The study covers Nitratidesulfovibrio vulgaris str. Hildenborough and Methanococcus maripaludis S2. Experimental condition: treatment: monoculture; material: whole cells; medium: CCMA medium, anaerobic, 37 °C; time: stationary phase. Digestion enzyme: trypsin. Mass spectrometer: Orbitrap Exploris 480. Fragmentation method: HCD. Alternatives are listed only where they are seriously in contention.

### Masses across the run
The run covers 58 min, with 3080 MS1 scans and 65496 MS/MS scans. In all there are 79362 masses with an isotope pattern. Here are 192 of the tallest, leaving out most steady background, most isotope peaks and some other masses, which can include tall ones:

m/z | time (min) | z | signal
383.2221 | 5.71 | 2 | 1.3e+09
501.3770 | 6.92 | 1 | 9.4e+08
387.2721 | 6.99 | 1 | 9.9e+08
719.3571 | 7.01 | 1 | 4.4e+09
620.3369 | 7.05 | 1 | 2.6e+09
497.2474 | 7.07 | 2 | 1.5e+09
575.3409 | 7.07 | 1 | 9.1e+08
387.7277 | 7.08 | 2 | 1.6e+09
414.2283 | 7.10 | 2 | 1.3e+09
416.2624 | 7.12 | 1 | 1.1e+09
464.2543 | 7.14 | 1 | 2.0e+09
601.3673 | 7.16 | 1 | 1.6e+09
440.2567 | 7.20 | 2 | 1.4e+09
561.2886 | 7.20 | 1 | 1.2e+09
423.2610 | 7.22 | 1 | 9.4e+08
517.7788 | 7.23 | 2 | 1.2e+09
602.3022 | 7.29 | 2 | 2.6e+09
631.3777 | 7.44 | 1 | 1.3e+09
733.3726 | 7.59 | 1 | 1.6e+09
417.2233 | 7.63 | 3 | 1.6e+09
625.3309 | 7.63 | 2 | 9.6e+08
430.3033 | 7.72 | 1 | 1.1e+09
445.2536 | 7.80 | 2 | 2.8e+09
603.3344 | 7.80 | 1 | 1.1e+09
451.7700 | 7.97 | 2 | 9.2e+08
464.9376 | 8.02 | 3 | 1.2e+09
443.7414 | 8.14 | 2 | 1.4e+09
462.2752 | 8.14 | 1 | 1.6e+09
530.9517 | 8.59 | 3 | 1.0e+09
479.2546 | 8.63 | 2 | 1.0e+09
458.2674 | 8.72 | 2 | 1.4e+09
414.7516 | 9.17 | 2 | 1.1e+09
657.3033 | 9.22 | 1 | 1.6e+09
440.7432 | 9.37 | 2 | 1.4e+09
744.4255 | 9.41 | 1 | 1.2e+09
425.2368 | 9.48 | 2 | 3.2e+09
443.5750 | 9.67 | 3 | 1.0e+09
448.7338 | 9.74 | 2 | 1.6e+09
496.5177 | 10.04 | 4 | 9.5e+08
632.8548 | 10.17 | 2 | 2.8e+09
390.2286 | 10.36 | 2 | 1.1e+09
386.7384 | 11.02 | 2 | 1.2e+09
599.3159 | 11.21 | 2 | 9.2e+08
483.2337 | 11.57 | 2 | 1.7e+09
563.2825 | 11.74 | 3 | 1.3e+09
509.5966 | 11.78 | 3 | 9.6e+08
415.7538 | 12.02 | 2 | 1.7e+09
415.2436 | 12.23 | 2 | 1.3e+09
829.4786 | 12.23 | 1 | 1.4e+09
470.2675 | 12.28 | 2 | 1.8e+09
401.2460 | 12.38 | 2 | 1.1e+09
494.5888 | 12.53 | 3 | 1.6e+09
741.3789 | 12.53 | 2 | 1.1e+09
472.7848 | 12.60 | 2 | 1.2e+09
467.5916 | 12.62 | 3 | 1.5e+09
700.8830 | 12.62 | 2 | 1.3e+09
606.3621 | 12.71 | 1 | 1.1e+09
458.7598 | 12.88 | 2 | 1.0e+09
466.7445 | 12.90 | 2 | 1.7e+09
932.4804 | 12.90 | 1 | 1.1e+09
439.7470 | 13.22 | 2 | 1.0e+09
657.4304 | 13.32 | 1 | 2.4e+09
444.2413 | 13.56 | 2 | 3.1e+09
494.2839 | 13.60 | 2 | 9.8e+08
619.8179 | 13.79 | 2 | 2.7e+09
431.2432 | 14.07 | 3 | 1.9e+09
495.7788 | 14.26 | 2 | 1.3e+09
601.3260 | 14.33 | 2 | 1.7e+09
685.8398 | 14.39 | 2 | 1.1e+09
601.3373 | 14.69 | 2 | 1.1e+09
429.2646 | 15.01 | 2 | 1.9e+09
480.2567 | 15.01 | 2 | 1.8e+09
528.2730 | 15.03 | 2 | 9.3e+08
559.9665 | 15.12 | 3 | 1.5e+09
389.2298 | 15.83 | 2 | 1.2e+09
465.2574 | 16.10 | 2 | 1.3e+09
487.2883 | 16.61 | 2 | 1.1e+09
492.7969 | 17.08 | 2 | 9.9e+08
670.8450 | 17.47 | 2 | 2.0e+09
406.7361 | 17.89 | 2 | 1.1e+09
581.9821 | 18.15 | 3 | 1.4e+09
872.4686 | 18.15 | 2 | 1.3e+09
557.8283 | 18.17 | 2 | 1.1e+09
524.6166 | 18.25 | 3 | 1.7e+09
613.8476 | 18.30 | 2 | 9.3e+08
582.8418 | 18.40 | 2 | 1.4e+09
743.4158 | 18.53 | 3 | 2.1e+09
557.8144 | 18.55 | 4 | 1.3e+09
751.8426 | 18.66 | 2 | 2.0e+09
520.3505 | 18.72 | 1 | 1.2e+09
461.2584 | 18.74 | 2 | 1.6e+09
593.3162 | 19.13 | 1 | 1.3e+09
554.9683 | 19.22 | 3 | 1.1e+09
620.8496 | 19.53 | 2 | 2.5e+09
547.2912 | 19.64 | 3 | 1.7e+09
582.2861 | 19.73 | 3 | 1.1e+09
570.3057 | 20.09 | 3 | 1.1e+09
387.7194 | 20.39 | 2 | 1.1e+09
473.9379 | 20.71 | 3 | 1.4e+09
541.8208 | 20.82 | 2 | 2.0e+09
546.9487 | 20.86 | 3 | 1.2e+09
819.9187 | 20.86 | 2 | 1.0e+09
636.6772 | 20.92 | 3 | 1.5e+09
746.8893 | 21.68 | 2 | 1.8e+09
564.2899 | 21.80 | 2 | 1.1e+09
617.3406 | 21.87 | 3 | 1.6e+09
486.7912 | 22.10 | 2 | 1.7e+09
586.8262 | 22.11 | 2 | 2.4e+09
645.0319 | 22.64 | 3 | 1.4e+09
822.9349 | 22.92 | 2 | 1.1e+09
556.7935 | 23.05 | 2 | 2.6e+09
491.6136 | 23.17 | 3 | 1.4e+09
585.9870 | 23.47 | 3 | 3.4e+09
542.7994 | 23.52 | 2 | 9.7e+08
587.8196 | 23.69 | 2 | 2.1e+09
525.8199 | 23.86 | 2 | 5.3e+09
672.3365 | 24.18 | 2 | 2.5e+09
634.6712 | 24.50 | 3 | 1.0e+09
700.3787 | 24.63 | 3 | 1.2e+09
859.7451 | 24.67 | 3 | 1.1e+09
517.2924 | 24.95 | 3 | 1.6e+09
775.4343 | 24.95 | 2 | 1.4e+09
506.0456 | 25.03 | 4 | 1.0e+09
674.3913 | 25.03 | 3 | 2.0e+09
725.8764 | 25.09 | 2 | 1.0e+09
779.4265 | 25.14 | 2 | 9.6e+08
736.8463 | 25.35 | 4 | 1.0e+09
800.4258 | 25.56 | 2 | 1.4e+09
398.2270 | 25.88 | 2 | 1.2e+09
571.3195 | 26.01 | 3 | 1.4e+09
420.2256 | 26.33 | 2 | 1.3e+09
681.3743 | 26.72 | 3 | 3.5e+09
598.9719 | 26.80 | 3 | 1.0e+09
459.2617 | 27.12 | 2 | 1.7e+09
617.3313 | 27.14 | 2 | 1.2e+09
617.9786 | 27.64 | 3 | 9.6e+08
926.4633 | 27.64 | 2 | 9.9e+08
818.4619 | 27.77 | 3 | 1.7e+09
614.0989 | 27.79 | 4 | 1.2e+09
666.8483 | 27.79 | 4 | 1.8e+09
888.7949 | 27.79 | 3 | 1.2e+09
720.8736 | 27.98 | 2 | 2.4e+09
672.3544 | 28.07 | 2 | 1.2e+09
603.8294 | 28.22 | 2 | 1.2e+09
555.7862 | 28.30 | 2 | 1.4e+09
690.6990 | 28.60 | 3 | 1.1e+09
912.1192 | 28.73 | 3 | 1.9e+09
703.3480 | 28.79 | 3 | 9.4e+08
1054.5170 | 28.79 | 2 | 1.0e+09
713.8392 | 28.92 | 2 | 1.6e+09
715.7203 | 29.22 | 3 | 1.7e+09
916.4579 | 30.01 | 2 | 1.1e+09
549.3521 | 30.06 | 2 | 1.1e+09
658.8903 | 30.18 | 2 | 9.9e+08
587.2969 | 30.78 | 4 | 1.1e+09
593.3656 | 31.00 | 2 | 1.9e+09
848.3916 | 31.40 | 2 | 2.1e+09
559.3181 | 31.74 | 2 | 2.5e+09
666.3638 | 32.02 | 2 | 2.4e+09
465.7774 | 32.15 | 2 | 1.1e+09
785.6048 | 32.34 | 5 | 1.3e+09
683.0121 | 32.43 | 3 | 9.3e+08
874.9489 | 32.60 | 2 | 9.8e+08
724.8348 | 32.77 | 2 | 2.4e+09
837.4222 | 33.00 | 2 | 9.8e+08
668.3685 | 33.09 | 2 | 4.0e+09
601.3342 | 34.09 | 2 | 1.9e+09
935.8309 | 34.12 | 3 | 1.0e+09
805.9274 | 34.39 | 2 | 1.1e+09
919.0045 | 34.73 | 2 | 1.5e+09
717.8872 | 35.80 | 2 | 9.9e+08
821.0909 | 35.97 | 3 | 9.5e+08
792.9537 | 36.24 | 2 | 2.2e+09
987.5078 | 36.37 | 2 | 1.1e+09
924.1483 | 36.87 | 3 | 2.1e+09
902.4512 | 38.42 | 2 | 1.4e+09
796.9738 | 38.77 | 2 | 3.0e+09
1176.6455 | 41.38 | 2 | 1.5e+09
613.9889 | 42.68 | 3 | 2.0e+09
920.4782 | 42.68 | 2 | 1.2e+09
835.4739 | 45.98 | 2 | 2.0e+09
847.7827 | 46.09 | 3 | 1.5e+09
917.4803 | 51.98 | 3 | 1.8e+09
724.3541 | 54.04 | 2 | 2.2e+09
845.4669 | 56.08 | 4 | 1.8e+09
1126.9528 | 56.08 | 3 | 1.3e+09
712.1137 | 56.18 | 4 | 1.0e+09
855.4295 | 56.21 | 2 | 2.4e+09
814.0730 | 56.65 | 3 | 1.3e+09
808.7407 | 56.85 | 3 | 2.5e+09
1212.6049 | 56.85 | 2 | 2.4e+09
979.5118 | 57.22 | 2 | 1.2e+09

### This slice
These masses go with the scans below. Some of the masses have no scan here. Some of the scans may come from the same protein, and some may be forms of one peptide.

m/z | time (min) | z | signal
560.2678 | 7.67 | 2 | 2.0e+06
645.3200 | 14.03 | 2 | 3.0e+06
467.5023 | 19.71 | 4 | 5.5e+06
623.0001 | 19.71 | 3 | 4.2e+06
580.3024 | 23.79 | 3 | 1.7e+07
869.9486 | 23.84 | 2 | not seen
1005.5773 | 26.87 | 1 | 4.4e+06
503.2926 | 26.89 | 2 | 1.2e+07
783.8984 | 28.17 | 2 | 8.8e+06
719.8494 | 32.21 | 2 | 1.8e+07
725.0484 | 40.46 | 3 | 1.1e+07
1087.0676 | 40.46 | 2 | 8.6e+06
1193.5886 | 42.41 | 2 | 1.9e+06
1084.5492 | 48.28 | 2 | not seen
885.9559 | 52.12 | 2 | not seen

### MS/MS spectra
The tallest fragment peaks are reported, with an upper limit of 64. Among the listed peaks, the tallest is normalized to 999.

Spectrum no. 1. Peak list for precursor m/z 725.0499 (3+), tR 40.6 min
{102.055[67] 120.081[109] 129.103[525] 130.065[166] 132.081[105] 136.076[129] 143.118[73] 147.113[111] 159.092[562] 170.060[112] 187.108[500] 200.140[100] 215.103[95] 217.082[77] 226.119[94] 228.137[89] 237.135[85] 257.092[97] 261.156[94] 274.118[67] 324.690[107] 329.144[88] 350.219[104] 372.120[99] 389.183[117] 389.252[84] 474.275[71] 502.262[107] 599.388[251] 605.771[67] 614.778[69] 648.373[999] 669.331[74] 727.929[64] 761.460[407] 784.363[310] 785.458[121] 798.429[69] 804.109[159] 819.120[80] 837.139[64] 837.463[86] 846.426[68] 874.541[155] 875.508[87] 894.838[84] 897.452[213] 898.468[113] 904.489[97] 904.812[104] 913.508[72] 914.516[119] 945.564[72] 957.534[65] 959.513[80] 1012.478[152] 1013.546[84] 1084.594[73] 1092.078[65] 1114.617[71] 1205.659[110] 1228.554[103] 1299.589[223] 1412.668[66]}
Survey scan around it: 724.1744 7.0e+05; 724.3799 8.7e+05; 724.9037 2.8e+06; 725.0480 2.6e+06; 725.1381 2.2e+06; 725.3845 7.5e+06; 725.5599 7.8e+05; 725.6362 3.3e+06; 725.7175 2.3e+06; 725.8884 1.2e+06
Match: VHLFGDDIDTDAIIPGAYLK
Estimated probability: 99%
From: 3-isopropylmalate dehydratase small subunit (dmdB_1, A0A2L1C9L1)
Peak assignments: imm(F) = 120.081 | y_1-H2O = 129.103 | imm(Y) = 136.076 | y_1 = 147.113 | internal PGA = 226.119 | b_2 = 237.135 | y_6++ = 324.690 | b_3 = 350.219 | internal PGAY = 389.183 | b_11-H2O++ = 605.771 | b_11++ = 614.778 | y_6 = 648.373 | b_6 = 669.331 | y_7 = 761.460 | b_7 = 784.363 | y_8 = 874.541 | b_8 = 897.452 | b_9 = 1012.478 | b_11 = 1228.554 | b_12 = 1299.589 | b_13 = 1412.668

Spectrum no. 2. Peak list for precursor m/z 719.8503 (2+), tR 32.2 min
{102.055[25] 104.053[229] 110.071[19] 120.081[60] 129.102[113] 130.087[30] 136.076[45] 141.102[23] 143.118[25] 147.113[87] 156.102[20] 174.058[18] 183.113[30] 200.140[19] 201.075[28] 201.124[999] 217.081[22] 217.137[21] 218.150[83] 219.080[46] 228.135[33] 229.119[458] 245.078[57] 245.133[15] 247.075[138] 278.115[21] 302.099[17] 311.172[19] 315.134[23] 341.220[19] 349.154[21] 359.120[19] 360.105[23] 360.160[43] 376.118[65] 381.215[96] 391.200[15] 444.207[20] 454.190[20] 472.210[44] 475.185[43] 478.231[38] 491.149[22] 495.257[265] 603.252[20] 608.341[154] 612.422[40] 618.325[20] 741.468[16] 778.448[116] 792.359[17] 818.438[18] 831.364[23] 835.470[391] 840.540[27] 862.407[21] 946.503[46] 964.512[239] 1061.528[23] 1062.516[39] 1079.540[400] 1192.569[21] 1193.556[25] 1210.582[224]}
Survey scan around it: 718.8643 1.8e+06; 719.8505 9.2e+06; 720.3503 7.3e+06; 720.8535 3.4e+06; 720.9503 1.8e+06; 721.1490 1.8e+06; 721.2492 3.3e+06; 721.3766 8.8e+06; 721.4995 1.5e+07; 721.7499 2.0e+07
Match: DIMDEGGLINYAK
Estimated probability: 99%
From: 3-isopropylmalate dehydratase small subunit (dmdB_1, A0A2L1C9L1)
Peak assignments: imm(E) = 102.055 | imm(M) = 104.053 | y_1-H2O = 129.102 | y_1-NH3 = 130.087 | imm(Y) = 136.076 | y_1 = 147.113 | y_2-H2O = 200.140 | a_2 = 201.124 | internal DE-CO = 217.081 | internal IM-CO = 217.137 | y_2 = 218.150 | internal MD-CO = 219.080 | internal IN = 228.135 | b_2 = 229.119 | internal DE = 245.078 | internal IM = 245.133 | internal MD = 247.075 | internal NY = 278.115 | internal DEG = 302.099 | internal LIN = 341.220 | internal NYA = 349.154 | internal DEGG = 359.120 | b_3 = 360.160 | internal MDE = 376.118 | y_3 = 381.215 | internal INY = 391.200 | b_4 = 475.185 | y_4-NH3 = 478.231 | y_4 = 495.257 | y_5 = 608.341 | y_7 = 778.448 | y_8-NH3 = 818.438 | b_8 = 831.364 | y_8 = 835.470 | y_9-H2O = 946.503 | y_9 = 964.512 | y_10-H2O = 1061.528 | y_10-NH3 = 1062.516 | y_10 = 1079.540 | y_11-H2O = 1192.569 | y_11-NH3 = 1193.556 | y_11 = 1210.582

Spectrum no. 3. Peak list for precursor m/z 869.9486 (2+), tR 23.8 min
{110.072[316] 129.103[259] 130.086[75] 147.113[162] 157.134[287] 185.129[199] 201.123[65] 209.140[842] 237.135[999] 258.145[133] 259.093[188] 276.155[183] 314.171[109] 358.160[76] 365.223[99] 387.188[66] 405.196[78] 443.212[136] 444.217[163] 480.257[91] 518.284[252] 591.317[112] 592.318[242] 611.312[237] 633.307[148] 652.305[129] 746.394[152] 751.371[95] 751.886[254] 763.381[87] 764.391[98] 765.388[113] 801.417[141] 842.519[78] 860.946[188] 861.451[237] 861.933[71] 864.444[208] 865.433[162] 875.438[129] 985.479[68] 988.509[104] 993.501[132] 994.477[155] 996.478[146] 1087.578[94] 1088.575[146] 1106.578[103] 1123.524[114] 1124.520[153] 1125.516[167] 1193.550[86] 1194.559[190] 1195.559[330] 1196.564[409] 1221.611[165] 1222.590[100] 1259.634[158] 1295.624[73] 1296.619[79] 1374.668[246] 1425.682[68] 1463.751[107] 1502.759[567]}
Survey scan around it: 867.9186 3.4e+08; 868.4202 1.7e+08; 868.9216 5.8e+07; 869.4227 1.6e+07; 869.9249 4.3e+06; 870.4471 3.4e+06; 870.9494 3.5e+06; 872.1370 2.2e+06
Match: HVKDGDVIELDLEEK
Estimated probability: 99%
From: 3-isopropylmalate dehydratase small subunit (dmdB_1, A0A2L1C9L1)
Peak assignments: imm(H) = 110.072 | y_1-H2O = 129.103 | y_1-NH3 = 130.086 | y_1 = 147.113 | a_2 = 209.140 | b_2 = 237.135 | y_2-H2O = 258.145 | internal EE = 259.093 | y_2 = 276.155 | internal ELD = 358.160 | b_3 = 365.223 | y_3-H2O = 387.188 | y_3 = 405.196 | b_4 = 480.257 | y_4 = 518.284 | b_11++ = 611.312 | y_5 = 633.307 | b_6 = 652.305 | y_6 = 746.394 | b_7 = 751.371 | y_13++ = 751.886 | y_14++ = 801.417 | precursor-H2O++ = 860.946 | precursor-H2O++ isotope = 861.451 | b_8 = 864.444 | y_7 = 875.438 | y_8 = 988.509 | b_9 = 993.501 | y_9 = 1087.578 | b_10-H2O = 1088.575 | b_10 = 1106.578 | b_11 = 1221.611 | y_11 = 1259.634 | y_12 = 1374.668 | b_13 = 1463.751 | y_13 = 1502.759

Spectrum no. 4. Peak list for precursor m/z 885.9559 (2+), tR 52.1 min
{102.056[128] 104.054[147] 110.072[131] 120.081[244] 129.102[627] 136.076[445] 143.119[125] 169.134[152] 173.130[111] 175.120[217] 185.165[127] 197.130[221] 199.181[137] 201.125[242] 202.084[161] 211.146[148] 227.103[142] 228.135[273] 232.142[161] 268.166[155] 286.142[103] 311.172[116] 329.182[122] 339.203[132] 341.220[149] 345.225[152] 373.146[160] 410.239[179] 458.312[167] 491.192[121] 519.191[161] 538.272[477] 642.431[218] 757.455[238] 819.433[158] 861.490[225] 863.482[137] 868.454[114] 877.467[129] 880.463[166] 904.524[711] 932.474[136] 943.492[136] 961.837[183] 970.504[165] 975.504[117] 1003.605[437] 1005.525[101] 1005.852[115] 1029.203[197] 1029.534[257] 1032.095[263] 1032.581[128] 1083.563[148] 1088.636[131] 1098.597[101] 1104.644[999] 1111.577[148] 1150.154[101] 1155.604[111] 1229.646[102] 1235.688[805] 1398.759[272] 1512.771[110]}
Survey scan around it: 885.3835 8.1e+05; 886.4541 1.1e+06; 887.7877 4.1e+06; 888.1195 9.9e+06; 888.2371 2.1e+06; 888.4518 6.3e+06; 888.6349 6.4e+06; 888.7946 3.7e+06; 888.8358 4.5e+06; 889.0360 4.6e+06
Match: SNGNYMTVFDALLLGR
Estimated probability: 90%
From: Iron ABC transporter ATPase subunit (MMP1183, Q6LY10)
Peak assignments: imm(M) = 104.054 | imm(F) = 120.081 | imm(Y) = 136.076 | internal TV-CO = 173.130 | y_1 = 175.120 | internal TV = 201.125 | b_2 = 202.084 | y_2 = 232.142 | y_3 = 345.225 | b_4 = 373.146 | y_4 = 458.312 | b_5-NH3 = 519.191 | y_6 = 642.431 | y_7 = 757.455 | y_8 = 904.524 | y_9 = 1003.605 | y_10 = 1104.644 | y_11 = 1235.688 | y_12 = 1398.759 | y_13 = 1512.771

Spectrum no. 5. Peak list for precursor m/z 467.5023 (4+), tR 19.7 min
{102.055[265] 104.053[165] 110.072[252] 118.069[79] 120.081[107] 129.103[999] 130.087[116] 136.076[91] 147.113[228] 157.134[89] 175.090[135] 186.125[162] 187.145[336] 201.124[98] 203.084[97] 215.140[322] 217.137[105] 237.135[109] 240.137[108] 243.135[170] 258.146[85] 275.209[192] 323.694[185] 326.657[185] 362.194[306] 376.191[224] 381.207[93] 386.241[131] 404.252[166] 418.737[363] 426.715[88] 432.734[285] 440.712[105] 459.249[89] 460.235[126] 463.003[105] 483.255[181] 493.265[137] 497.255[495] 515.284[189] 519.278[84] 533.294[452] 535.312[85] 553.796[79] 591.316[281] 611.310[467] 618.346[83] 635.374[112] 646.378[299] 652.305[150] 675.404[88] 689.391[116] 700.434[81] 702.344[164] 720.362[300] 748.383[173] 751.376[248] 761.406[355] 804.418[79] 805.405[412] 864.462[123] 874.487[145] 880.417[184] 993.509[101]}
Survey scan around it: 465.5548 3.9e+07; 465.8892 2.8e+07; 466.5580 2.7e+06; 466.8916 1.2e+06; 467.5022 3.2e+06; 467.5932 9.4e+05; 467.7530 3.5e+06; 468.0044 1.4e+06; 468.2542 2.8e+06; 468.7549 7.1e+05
Compared with scan 3, the neutral mass is about 128.10 Da heavier. Shared peaks include scan 3's b_2, b_6, b_7, b_8, b_9, b_11++ and y_1. Shifted by that mass: that scan's y_2 to 404.252 (y_3 here), y_3 to 533.294 (y_4 here), y_4 to 646.378 (y_5 here), y_5 to 761.406 (y_6 here), y_6 to 874.487 (y_7 here).
Match: HVKDGDVIELDLEEKK
Estimated probability: 99%
From: 3-isopropylmalate dehydratase small subunit (dmdB_1, A0A2L1C9L1)
Peak assignments: imm(E) = 102.055 | imm(H) = 110.072 | y_1-H2O = 129.103 | y_1-NH3 = 130.087 | y_1 = 147.113 | internal IE-CO = 215.140 | b_2 = 237.135 | internal IE = 243.135 | y_4-H2O++ = 258.146 | y_2 = 275.209 | y_5++ = 323.694 | b_6++ = 326.657 | b_7++ = 376.191 | y_6++ = 381.207 | y_3-H2O = 386.241 | y_3 = 404.252 | b_8++ = 432.734 | precursor-H2O++++ = 463.003 | y_8-H2O++ = 493.265 | b_9++ = 497.255 | y_4-H2O = 515.284 | y_4 = 533.294 | b_10++ = 553.796 | b_11++ = 611.310 | y_5 = 646.378 | b_6 = 652.305 | b_7 = 751.376 | y_6 = 761.406 | b_8 = 864.462 | y_7 = 874.487 | b_9 = 993.509

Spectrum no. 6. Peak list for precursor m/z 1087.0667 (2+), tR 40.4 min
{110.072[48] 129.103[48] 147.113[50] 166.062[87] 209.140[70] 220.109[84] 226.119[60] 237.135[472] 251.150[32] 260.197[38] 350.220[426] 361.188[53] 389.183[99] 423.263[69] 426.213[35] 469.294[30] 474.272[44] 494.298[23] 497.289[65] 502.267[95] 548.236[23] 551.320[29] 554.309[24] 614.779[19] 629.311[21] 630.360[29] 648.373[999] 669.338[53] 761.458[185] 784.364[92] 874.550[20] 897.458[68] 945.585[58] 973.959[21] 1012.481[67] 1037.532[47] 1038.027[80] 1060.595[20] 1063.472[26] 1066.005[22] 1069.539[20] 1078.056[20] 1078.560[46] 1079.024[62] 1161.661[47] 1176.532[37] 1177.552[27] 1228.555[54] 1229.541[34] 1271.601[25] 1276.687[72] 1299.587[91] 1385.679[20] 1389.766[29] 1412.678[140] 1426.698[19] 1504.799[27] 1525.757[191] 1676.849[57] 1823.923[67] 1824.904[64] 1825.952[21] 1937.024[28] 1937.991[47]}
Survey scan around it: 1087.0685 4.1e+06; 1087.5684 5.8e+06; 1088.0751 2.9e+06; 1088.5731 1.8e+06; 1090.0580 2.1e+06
The same neutral mass as scan 1, in a different charge state and at about the same time. Shared peaks include that scan's b_11, b_11++, b_12, b_13, y_1, y_6, y_7 and y_8.
Match: VHLFGDDIDTDAIIPGAYLK
Estimated probability: 99%
From: 3-isopropylmalate dehydratase small subunit (dmdB_1, A0A2L1C9L1)
Peak assignments: imm(H) = 110.072 | y_1-H2O = 129.103 | y_1 = 147.113 | a_2 = 209.140 | internal PGA = 226.119 | b_2 = 237.135 | internal HL = 251.150 | y_2 = 260.197 | b_3 = 350.220 | internal PGAY = 389.183 | y_3 = 423.263 | a_4 = 469.294 | y_4 = 494.298 | b_4 = 497.289 | internal PGAYL = 502.267 | y_5 = 551.320 | b_5 = 554.309 | b_11++ = 614.779 | y_6 = 648.373 | b_6 = 669.338 | y_7 = 761.458 | b_7 = 784.364 | y_8 = 874.550 | b_8 = 897.458 | y_9 = 945.585 | b_9 = 1012.481 | y_19++ = 1037.532 | y_19++ isotope = 1038.027 | y_10 = 1060.595 | precursor-H2O++ = 1078.056 | precursor-NH3++ = 1078.560 | y_11 = 1161.661 | b_11 = 1228.555 | a_12 = 1271.601 | y_12 = 1276.687 | b_12 = 1299.587 | y_13 = 1389.766 | b_13 = 1412.678 | y_14 = 1504.799 | b_14 = 1525.757 | y_16 = 1676.849 | y_17 = 1823.923

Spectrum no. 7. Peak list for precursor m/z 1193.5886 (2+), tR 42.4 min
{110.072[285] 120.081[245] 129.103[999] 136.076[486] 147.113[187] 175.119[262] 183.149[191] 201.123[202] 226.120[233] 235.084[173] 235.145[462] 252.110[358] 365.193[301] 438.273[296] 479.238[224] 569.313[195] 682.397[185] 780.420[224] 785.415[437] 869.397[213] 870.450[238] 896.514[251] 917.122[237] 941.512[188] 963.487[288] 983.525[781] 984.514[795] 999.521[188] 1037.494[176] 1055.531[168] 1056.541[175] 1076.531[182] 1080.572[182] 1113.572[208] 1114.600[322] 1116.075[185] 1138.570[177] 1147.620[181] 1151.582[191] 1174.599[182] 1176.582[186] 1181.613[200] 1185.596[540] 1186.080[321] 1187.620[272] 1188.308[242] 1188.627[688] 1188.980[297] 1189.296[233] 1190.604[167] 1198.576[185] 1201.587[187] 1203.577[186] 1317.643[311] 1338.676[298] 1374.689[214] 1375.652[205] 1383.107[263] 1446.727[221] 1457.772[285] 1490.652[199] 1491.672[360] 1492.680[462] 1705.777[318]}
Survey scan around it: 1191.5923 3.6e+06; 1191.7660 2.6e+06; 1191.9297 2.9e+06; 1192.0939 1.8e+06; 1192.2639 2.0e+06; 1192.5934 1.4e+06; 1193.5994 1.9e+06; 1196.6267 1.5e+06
Match: not identified

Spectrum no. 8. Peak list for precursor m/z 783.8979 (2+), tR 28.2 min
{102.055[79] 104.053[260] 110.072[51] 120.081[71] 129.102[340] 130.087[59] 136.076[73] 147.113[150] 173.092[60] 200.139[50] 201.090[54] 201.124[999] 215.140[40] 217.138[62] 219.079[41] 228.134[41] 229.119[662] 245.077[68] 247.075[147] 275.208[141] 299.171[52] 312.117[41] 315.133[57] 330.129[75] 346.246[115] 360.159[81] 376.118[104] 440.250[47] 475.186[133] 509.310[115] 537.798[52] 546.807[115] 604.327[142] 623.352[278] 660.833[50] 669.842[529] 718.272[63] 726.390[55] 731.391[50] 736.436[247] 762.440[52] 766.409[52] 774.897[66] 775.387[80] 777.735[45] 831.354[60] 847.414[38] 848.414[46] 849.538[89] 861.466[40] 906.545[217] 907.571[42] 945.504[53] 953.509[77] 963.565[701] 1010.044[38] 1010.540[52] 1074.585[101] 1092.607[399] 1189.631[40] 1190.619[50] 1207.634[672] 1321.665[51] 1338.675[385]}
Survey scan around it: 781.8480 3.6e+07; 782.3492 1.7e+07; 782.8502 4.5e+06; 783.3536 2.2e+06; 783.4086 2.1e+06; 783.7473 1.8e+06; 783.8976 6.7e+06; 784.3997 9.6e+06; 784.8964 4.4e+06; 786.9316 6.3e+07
Compared with scan 2, this peptide measures about 128.10 Da heavier. Recurring here: scan 2's b_2, b_3, b_4, b_8 and y_1. Shifted by that mass: scan 2's y_2 to 346.246 (y_3 here), y_3 to 509.310 (y_4 here), y_4 to 623.352 (y_5 here), y_5 to 736.436 (y_6 here), y_7 to 906.545 (y_8 here).
Match: DIMDEGGLINYAKK
Estimated probability: 99%
From: 3-isopropylmalate dehydratase small subunit (dmdB_1, A0A2L1C9L1)
Peak assignments: imm(E) = 102.055 | imm(M) = 104.053 | y_1-H2O = 129.102 | y_1-NH3 = 130.087 | imm(Y) = 136.076 | y_1 = 147.113 | internal AK = 200.139 | a_2 = 201.124 | internal MD-CO = 219.079 | internal IN = 228.134 | b_2 = 229.119 | internal DE = 245.077 | internal MD = 247.075 | y_2 = 275.208 | y_3 = 346.246 | b_3 = 360.159 | internal MDE = 376.118 | b_4 = 475.186 | y_4 = 509.310 | y_10-H2O++ = 537.798 | y_10++ = 546.807 | y_11++ = 604.327 | y_5 = 623.352 | y_12-H2O++ = 660.833 | y_12++ = 669.842 | b_7 = 718.272 | y_6 = 736.436 | precursor-H2O++ = 774.897 | precursor-NH3++ = 775.387 | b_8 = 831.354 | y_8 = 906.545 | y_9 = 963.565 | y_10 = 1092.607 | y_11-H2O = 1189.631 | y_11 = 1207.634 | y_12 = 1338.675

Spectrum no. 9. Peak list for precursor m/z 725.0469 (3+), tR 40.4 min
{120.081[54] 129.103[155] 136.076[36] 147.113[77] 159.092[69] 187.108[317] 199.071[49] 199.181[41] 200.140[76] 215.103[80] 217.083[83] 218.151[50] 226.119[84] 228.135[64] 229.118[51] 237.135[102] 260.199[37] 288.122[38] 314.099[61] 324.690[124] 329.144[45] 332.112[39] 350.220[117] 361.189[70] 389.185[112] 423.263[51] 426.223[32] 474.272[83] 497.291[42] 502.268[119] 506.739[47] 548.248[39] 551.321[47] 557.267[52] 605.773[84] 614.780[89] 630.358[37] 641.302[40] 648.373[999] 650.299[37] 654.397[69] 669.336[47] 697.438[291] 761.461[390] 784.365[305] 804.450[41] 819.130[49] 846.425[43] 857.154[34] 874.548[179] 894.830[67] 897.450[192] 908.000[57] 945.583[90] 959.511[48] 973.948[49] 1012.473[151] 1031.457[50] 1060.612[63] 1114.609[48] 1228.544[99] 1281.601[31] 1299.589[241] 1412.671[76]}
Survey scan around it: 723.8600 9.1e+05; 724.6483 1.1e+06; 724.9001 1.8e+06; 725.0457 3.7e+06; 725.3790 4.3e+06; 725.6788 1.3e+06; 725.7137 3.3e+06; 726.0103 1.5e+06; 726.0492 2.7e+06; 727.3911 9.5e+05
The same neutral mass as scan 6, in a different charge state and at about the same time. The peaks in common include that scan's y_2, y_3, y_5, y_6, y_7, y_8, y_9 and y_10.
Match: VHLFGDDIDTDAIIPGAYLK
Estimated probability: 99%
From: 3-isopropylmalate dehydratase small subunit (dmdB_1, A0A2L1C9L1)
Peak assignments: imm(F) = 120.081 | y_1-H2O = 129.103 | imm(Y) = 136.076 | y_1 = 147.113 | internal DT-H2O = 199.071 | internal DT = 217.083 | internal PGA = 226.119 | internal DI = 229.118 | b_2 = 237.135 | y_2 = 260.199 | internal TDA = 288.122 | internal DTD-H2O = 314.099 | y_6++ = 324.690 | internal DTD = 332.112 | b_3 = 350.220 | internal PGAY = 389.185 | y_3 = 423.263 | b_4 = 497.291 | internal PGAYL = 502.268 | b_9++ = 506.739 | y_5 = 551.321 | b_10++ = 557.267 | b_11-H2O++ = 605.773 | b_11++ = 614.780 | y_6 = 648.373 | b_12++ = 650.299 | b_6 = 669.336 | y_7 = 761.461 | b_7 = 784.365 | y_8 = 874.548 | b_8 = 897.450 | y_9 = 945.583 | b_9 = 1012.473 | y_10 = 1060.612 | b_11 = 1228.544 | b_12 = 1299.589 | b_13 = 1412.671

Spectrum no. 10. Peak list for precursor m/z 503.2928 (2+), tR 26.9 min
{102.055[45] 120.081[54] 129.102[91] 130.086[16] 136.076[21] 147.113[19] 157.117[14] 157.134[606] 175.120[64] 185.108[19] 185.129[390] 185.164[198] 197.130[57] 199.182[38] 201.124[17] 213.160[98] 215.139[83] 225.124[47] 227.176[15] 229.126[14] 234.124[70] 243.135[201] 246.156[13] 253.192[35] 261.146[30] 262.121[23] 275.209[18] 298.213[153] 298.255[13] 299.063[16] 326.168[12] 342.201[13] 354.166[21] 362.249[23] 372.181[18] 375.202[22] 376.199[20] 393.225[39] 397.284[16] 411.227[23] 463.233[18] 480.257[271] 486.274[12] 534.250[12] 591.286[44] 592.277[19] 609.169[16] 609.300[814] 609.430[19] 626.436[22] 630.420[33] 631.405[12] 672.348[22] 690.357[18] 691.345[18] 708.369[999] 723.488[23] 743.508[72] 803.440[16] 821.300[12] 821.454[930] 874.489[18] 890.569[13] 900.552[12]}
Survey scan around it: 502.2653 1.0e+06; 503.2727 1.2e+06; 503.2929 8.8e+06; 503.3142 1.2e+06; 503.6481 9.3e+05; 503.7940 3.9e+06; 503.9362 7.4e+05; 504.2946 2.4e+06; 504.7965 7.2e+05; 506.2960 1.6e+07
Match: AIIVESFAR
Estimated probability: 99%
From: 3-isopropylmalate dehydratase small subunit (dmdB_1, A0A2L1C9L1)
Peak assignments: imm(E) = 102.055 | imm(F) = 120.081 | a_2 = 157.134 | y_1 = 175.120 | b_2 = 185.129 | internal IV-CO = 185.164 | internal II-CO = 199.182 | internal IV = 213.160 | internal II = 227.176 | y_2 = 246.156 | b_3 = 298.213 | internal IVE = 342.201 | y_3-NH3 = 376.199 | y_3 = 393.225 | b_4 = 397.284 | y_7++ = 411.227 | y_4-NH3 = 463.233 | y_4 = 480.257 | y_5-H2O = 591.286 | y_5-NH3 = 592.277 | y_5 = 609.300 | y_6-H2O = 690.357 | y_6-NH3 = 691.345 | y_6 = 708.369 | y_7-H2O = 803.440 | y_7 = 821.454

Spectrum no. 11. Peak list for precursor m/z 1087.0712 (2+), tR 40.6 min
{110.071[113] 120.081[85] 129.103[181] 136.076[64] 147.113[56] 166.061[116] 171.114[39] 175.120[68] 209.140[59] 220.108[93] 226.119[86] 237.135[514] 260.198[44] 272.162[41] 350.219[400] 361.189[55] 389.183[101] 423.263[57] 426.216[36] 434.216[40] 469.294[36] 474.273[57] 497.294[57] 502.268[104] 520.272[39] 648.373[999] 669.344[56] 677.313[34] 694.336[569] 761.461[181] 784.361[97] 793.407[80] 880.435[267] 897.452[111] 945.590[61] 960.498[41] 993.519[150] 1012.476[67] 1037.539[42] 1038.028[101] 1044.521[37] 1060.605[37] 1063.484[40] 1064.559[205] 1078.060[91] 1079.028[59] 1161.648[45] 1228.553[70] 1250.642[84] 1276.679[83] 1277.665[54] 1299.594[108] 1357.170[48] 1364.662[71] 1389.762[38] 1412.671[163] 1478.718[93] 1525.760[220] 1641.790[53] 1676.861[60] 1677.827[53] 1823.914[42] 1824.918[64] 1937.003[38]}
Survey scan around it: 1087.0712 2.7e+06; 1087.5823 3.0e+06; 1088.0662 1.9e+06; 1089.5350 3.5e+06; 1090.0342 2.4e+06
Same neutral mass as scan 1, at another charge and at about the same time. The peaks in common include scan 1's b_8, b_9, b_11, b_12, b_13, y_1, y_6 and y_7.
Match: VHLFGDDIDTDAIIPGAYLK
Estimated probability: 99%
From: 3-isopropylmalate dehydratase small subunit (dmdB_1, A0A2L1C9L1)
Peak assignments: imm(H) = 110.071 | imm(F) = 120.081 | y_1-H2O = 129.103 | imm(Y) = 136.076 | y_1 = 147.113 | a_2 = 209.140 | internal PGA = 226.119 | b_2 = 237.135 | y_2 = 260.198 | b_3 = 350.219 | internal PGAY = 389.183 | y_3 = 423.263 | a_4 = 469.294 | b_4 = 497.294 | internal PGAYL = 502.268 | y_6 = 648.373 | b_6 = 669.344 | y_7 = 761.461 | b_7 = 784.361 | b_8 = 897.452 | y_9 = 945.590 | y_18-NH3++ = 960.498 | b_9 = 1012.476 | y_19++ = 1037.539 | y_10 = 1060.605 | precursor-H2O++ = 1078.060 | y_11 = 1161.648 | b_11 = 1228.553 | y_12 = 1276.679 | b_12 = 1299.594 | y_13 = 1389.762 | b_13 = 1412.671 | b_14 = 1525.760 | y_16 = 1676.861 | y_17 = 1823.914 | y_17 isotope = 1824.918 | y_18 = 1937.003
Another precursor seems to contribute: VAFGSAYNNWAISVPYMQR (2+, m/z 1087.52): b_2 = 171.114 | y_1 = 175.120 | y_5 = 694.336 | y_6 = 793.407 | y_7 = 880.435 | y_8 = 993.519 | y_9 = 1064.559 | y_10 = 1250.642 | y_12 = 1478.718 | y_13 = 1641.790

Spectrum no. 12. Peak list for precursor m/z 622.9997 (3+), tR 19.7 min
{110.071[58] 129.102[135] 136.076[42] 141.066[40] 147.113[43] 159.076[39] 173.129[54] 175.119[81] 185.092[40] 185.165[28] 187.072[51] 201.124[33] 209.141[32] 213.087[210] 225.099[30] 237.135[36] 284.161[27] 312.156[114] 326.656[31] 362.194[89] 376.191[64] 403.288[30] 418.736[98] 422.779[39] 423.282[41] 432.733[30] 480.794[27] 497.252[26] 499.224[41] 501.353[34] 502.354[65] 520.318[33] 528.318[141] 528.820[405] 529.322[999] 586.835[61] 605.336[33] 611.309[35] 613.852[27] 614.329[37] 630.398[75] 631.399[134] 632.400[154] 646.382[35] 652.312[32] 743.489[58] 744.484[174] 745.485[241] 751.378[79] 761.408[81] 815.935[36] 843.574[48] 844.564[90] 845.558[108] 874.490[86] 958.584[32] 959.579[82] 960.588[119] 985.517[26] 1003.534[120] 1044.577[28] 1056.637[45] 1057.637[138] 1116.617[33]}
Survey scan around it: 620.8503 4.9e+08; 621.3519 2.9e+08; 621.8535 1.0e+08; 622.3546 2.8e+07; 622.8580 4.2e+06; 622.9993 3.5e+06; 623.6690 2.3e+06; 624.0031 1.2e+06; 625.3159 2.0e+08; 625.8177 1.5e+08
The same neutral mass as scan 5, at another charge and at about the same time. Recurring here: scan 5's b_7++, b_8++, b_9++, b_11++, y_1, y_5, y_6 and y_7.
Match: HVKDGDVIELDLEEKK
Estimated probability: 99%
From: 3-isopropylmalate dehydratase small subunit (dmdB_1, A0A2L1C9L1)
Peak assignments: imm(H) = 110.071 | y_1-H2O = 129.102 | y_1 = 147.113 | a_2 = 209.141 | b_2 = 237.135 | b_6++ = 326.656 | b_7++ = 376.191 | b_8++ = 432.733 | b_9++ = 497.252 | b_11++ = 611.309 | y_5 = 646.382 | b_6 = 652.312 | b_7 = 751.378 | y_6 = 761.408 | y_14++ = 815.935 | y_7 = 874.490 | y_8-H2O = 985.517 | y_8 = 1003.534 | y_9 = 1116.617

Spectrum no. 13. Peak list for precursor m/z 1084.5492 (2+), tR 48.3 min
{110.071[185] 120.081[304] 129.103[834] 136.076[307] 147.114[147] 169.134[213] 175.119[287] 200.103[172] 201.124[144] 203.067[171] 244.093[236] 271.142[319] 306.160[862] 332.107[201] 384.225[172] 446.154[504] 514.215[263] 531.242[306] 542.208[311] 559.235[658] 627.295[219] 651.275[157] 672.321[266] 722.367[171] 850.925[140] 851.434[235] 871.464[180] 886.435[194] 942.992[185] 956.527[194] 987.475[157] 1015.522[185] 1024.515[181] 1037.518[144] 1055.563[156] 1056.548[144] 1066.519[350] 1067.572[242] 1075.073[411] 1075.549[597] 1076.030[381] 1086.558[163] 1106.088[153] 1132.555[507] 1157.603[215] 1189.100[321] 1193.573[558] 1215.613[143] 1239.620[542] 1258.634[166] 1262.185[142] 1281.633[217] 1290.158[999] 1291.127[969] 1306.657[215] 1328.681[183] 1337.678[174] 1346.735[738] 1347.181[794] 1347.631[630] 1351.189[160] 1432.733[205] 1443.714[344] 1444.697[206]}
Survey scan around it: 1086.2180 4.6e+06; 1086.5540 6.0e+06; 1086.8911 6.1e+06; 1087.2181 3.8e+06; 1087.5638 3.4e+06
Match: no reliable match
Seems to contain ions of: SDENLLTTLDTYLASGIHIGTQQKTEDMR (3+, m/z 1084.21): y_1 = 175.119 | b_2 = 203.067 | y_2 = 306.160 | b_3 = 332.107 | b_4 = 446.154 | b_5 = 559.235 | y_5 = 651.275 | b_6 = 672.321

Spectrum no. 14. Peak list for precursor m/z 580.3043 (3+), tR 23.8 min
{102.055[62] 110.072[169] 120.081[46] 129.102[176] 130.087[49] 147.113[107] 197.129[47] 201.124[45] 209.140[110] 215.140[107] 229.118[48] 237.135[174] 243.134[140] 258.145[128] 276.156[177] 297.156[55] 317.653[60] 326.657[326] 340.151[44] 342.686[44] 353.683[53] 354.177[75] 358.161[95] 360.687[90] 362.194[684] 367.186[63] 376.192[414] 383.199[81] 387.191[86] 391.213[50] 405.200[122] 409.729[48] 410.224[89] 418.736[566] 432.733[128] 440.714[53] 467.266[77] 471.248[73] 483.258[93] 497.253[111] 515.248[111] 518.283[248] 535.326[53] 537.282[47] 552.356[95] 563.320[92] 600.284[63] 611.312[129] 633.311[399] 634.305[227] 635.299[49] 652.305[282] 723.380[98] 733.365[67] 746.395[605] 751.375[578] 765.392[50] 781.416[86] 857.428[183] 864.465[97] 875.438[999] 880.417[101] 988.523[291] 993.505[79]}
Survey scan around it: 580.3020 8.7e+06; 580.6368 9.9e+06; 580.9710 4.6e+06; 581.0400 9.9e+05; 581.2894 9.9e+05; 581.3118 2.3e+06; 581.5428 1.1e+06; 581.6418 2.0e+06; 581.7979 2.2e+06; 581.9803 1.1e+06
The same neutral mass as scan 3, in a different charge state and at about the same time. Shared peaks include scan 3's y_1, y_2, y_3, y_4, y_5, y_6, y_7 and y_8.
Match: HVKDGDVIELDLEEK
Estimated probability: 99%
From: 3-isopropylmalate dehydratase small subunit (dmdB_1, A0A2L1C9L1)
Peak assignments: imm(E) = 102.055 | imm(H) = 110.072 | y_1-H2O = 129.102 | y_1-NH3 = 130.087 | y_1 = 147.113 | internal LD-CO = 201.124 | a_2 = 209.140 | internal IE-CO = 215.140 | internal LD = 229.118 | b_2 = 237.135 | internal IE = 243.134 | y_2-H2O = 258.145 | y_2 = 276.156 | b_6-H2O++ = 317.653 | b_6++ = 326.657 | internal ELD-H2O = 340.151 | internal ELD = 358.161 | b_7-H2O++ = 367.186 | b_7++ = 376.192 | y_3-H2O = 387.191 | y_3 = 405.200 | b_8++ = 432.733 | internal IELD = 471.248 | b_9++ = 497.253 | y_4 = 518.283 | b_5 = 537.282 | b_11++ = 611.312 | y_5 = 633.311 | b_6 = 652.305 | a_7 = 723.380 | b_7-H2O = 733.365 | y_6 = 746.395 | b_7 = 751.375 | y_7-H2O = 857.428 | b_8 = 864.465 | y_7 = 875.438 | y_8 = 988.523 | b_9 = 993.505

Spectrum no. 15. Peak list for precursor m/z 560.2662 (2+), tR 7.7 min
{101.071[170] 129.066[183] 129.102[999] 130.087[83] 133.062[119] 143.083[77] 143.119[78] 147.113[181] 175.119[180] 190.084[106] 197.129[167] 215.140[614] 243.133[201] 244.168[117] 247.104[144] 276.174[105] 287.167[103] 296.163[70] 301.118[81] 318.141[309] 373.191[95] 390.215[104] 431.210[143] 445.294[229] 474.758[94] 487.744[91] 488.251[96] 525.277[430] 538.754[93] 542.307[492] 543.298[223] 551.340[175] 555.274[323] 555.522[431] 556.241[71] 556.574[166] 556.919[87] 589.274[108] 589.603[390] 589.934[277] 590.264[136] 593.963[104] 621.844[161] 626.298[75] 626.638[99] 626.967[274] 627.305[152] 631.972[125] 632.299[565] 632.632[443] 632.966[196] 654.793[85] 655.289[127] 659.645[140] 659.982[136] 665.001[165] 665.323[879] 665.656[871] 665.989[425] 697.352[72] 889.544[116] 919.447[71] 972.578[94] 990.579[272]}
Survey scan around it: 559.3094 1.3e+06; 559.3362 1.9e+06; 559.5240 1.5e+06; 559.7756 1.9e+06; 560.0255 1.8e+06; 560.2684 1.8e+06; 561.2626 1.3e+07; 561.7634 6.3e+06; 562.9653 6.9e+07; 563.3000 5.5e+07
Match: no peptide assigned

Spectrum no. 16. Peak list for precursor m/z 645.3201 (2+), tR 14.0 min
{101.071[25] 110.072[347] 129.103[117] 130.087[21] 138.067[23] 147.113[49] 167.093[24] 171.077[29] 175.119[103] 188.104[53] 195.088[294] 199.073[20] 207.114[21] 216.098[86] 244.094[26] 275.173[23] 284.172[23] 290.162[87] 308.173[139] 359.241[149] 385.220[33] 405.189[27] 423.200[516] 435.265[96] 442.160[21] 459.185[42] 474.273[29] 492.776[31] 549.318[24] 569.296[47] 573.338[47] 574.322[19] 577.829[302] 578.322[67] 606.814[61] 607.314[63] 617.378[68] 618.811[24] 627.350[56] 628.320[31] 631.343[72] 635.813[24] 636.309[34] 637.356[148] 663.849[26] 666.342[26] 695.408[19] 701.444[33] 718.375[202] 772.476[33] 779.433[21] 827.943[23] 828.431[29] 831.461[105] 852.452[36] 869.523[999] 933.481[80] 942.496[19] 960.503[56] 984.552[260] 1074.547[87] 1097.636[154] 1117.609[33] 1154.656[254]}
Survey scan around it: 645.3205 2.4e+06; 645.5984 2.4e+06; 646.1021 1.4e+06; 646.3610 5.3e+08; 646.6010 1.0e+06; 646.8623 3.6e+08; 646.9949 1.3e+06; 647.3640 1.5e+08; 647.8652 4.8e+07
Match: NTNELSGGELQK
Estimated probability: 99%
From: Iron ABC transporter ATPase subunit (MMP1183, Q6LY10)
Peak assignments: imm(Q) = 101.071 | y_1-H2O = 129.103 | y_1-NH3 = 130.087 | y_1 = 147.113 | a_2 = 188.104 | b_2-NH3 = 199.073 | b_2 = 216.098 | y_2 = 275.173 | b_4-NH3 = 442.160 | b_4 = 459.185 | y_5 = 574.322 | y_6 = 631.343 | y_7 = 718.375 | y_8 = 831.461 | y_9-H2O = 942.496 | y_9 = 960.503 | y_10 = 1074.547

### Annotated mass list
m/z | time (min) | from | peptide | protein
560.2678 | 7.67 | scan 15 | no label | -
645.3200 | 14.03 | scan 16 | NTNELSGGELQK | Iron ABC transporter ATPase subunit (Q6LY10)
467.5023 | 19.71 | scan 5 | HVKDGDVIELDLEEKK | 3-isopropylmalate dehydratase small subunit (A0A2L1C9L1)
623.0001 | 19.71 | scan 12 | HVKDGDVIELDLEEKK | 3-isopropylmalate dehydratase small subunit (A0A2L1C9L1)
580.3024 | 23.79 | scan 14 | HVKDGDVIELDLEEK | 3-isopropylmalate dehydratase small subunit (A0A2L1C9L1)
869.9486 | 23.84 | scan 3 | HVKDGDVIELDLEEK | 3-isopropylmalate dehydratase small subunit (A0A2L1C9L1)
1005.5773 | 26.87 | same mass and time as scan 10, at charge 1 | AIIVESFAR | 3-isopropylmalate dehydratase small subunit (A0A2L1C9L1)
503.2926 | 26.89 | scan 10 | AIIVESFAR | 3-isopropylmalate dehydratase small subunit (A0A2L1C9L1)
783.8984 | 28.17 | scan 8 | DIMDEGGLINYAKK | 3-isopropylmalate dehydratase small subunit (A0A2L1C9L1)
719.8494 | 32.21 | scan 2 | DIMDEGGLINYAK | 3-isopropylmalate dehydratase small subunit (A0A2L1C9L1)
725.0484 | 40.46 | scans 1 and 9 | VHLFGDDIDTDAIIPGAYLK | 3-isopropylmalate dehydratase small subunit (A0A2L1C9L1)
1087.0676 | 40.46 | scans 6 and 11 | VHLFGDDIDTDAIIPGAYLK | 3-isopropylmalate dehydratase small subunit (A0A2L1C9L1)
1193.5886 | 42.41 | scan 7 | no label | -
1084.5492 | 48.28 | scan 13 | no label | -
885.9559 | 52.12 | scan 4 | SNGNYMTVFDALLLGR | Iron ABC transporter ATPase subunit (Q6LY10)

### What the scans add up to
- Scans 1, 2, 3, 5, 6, 8, 9, 10, 11, 12 and 14: 6 peptides of 3-isopropylmalate dehydratase small subunit (dmdB_1, A0A2L1C9L1). These scans cover residues 8-27, 82-90, 112-127 and 146-159 of its 162 residues.
- Scans 4 and 16: 2 peptides of Iron ABC transporter ATPase subunit (MMP1183, Q6LY10). These scans cover residues 85-100 and 132-143 of its 253 residues.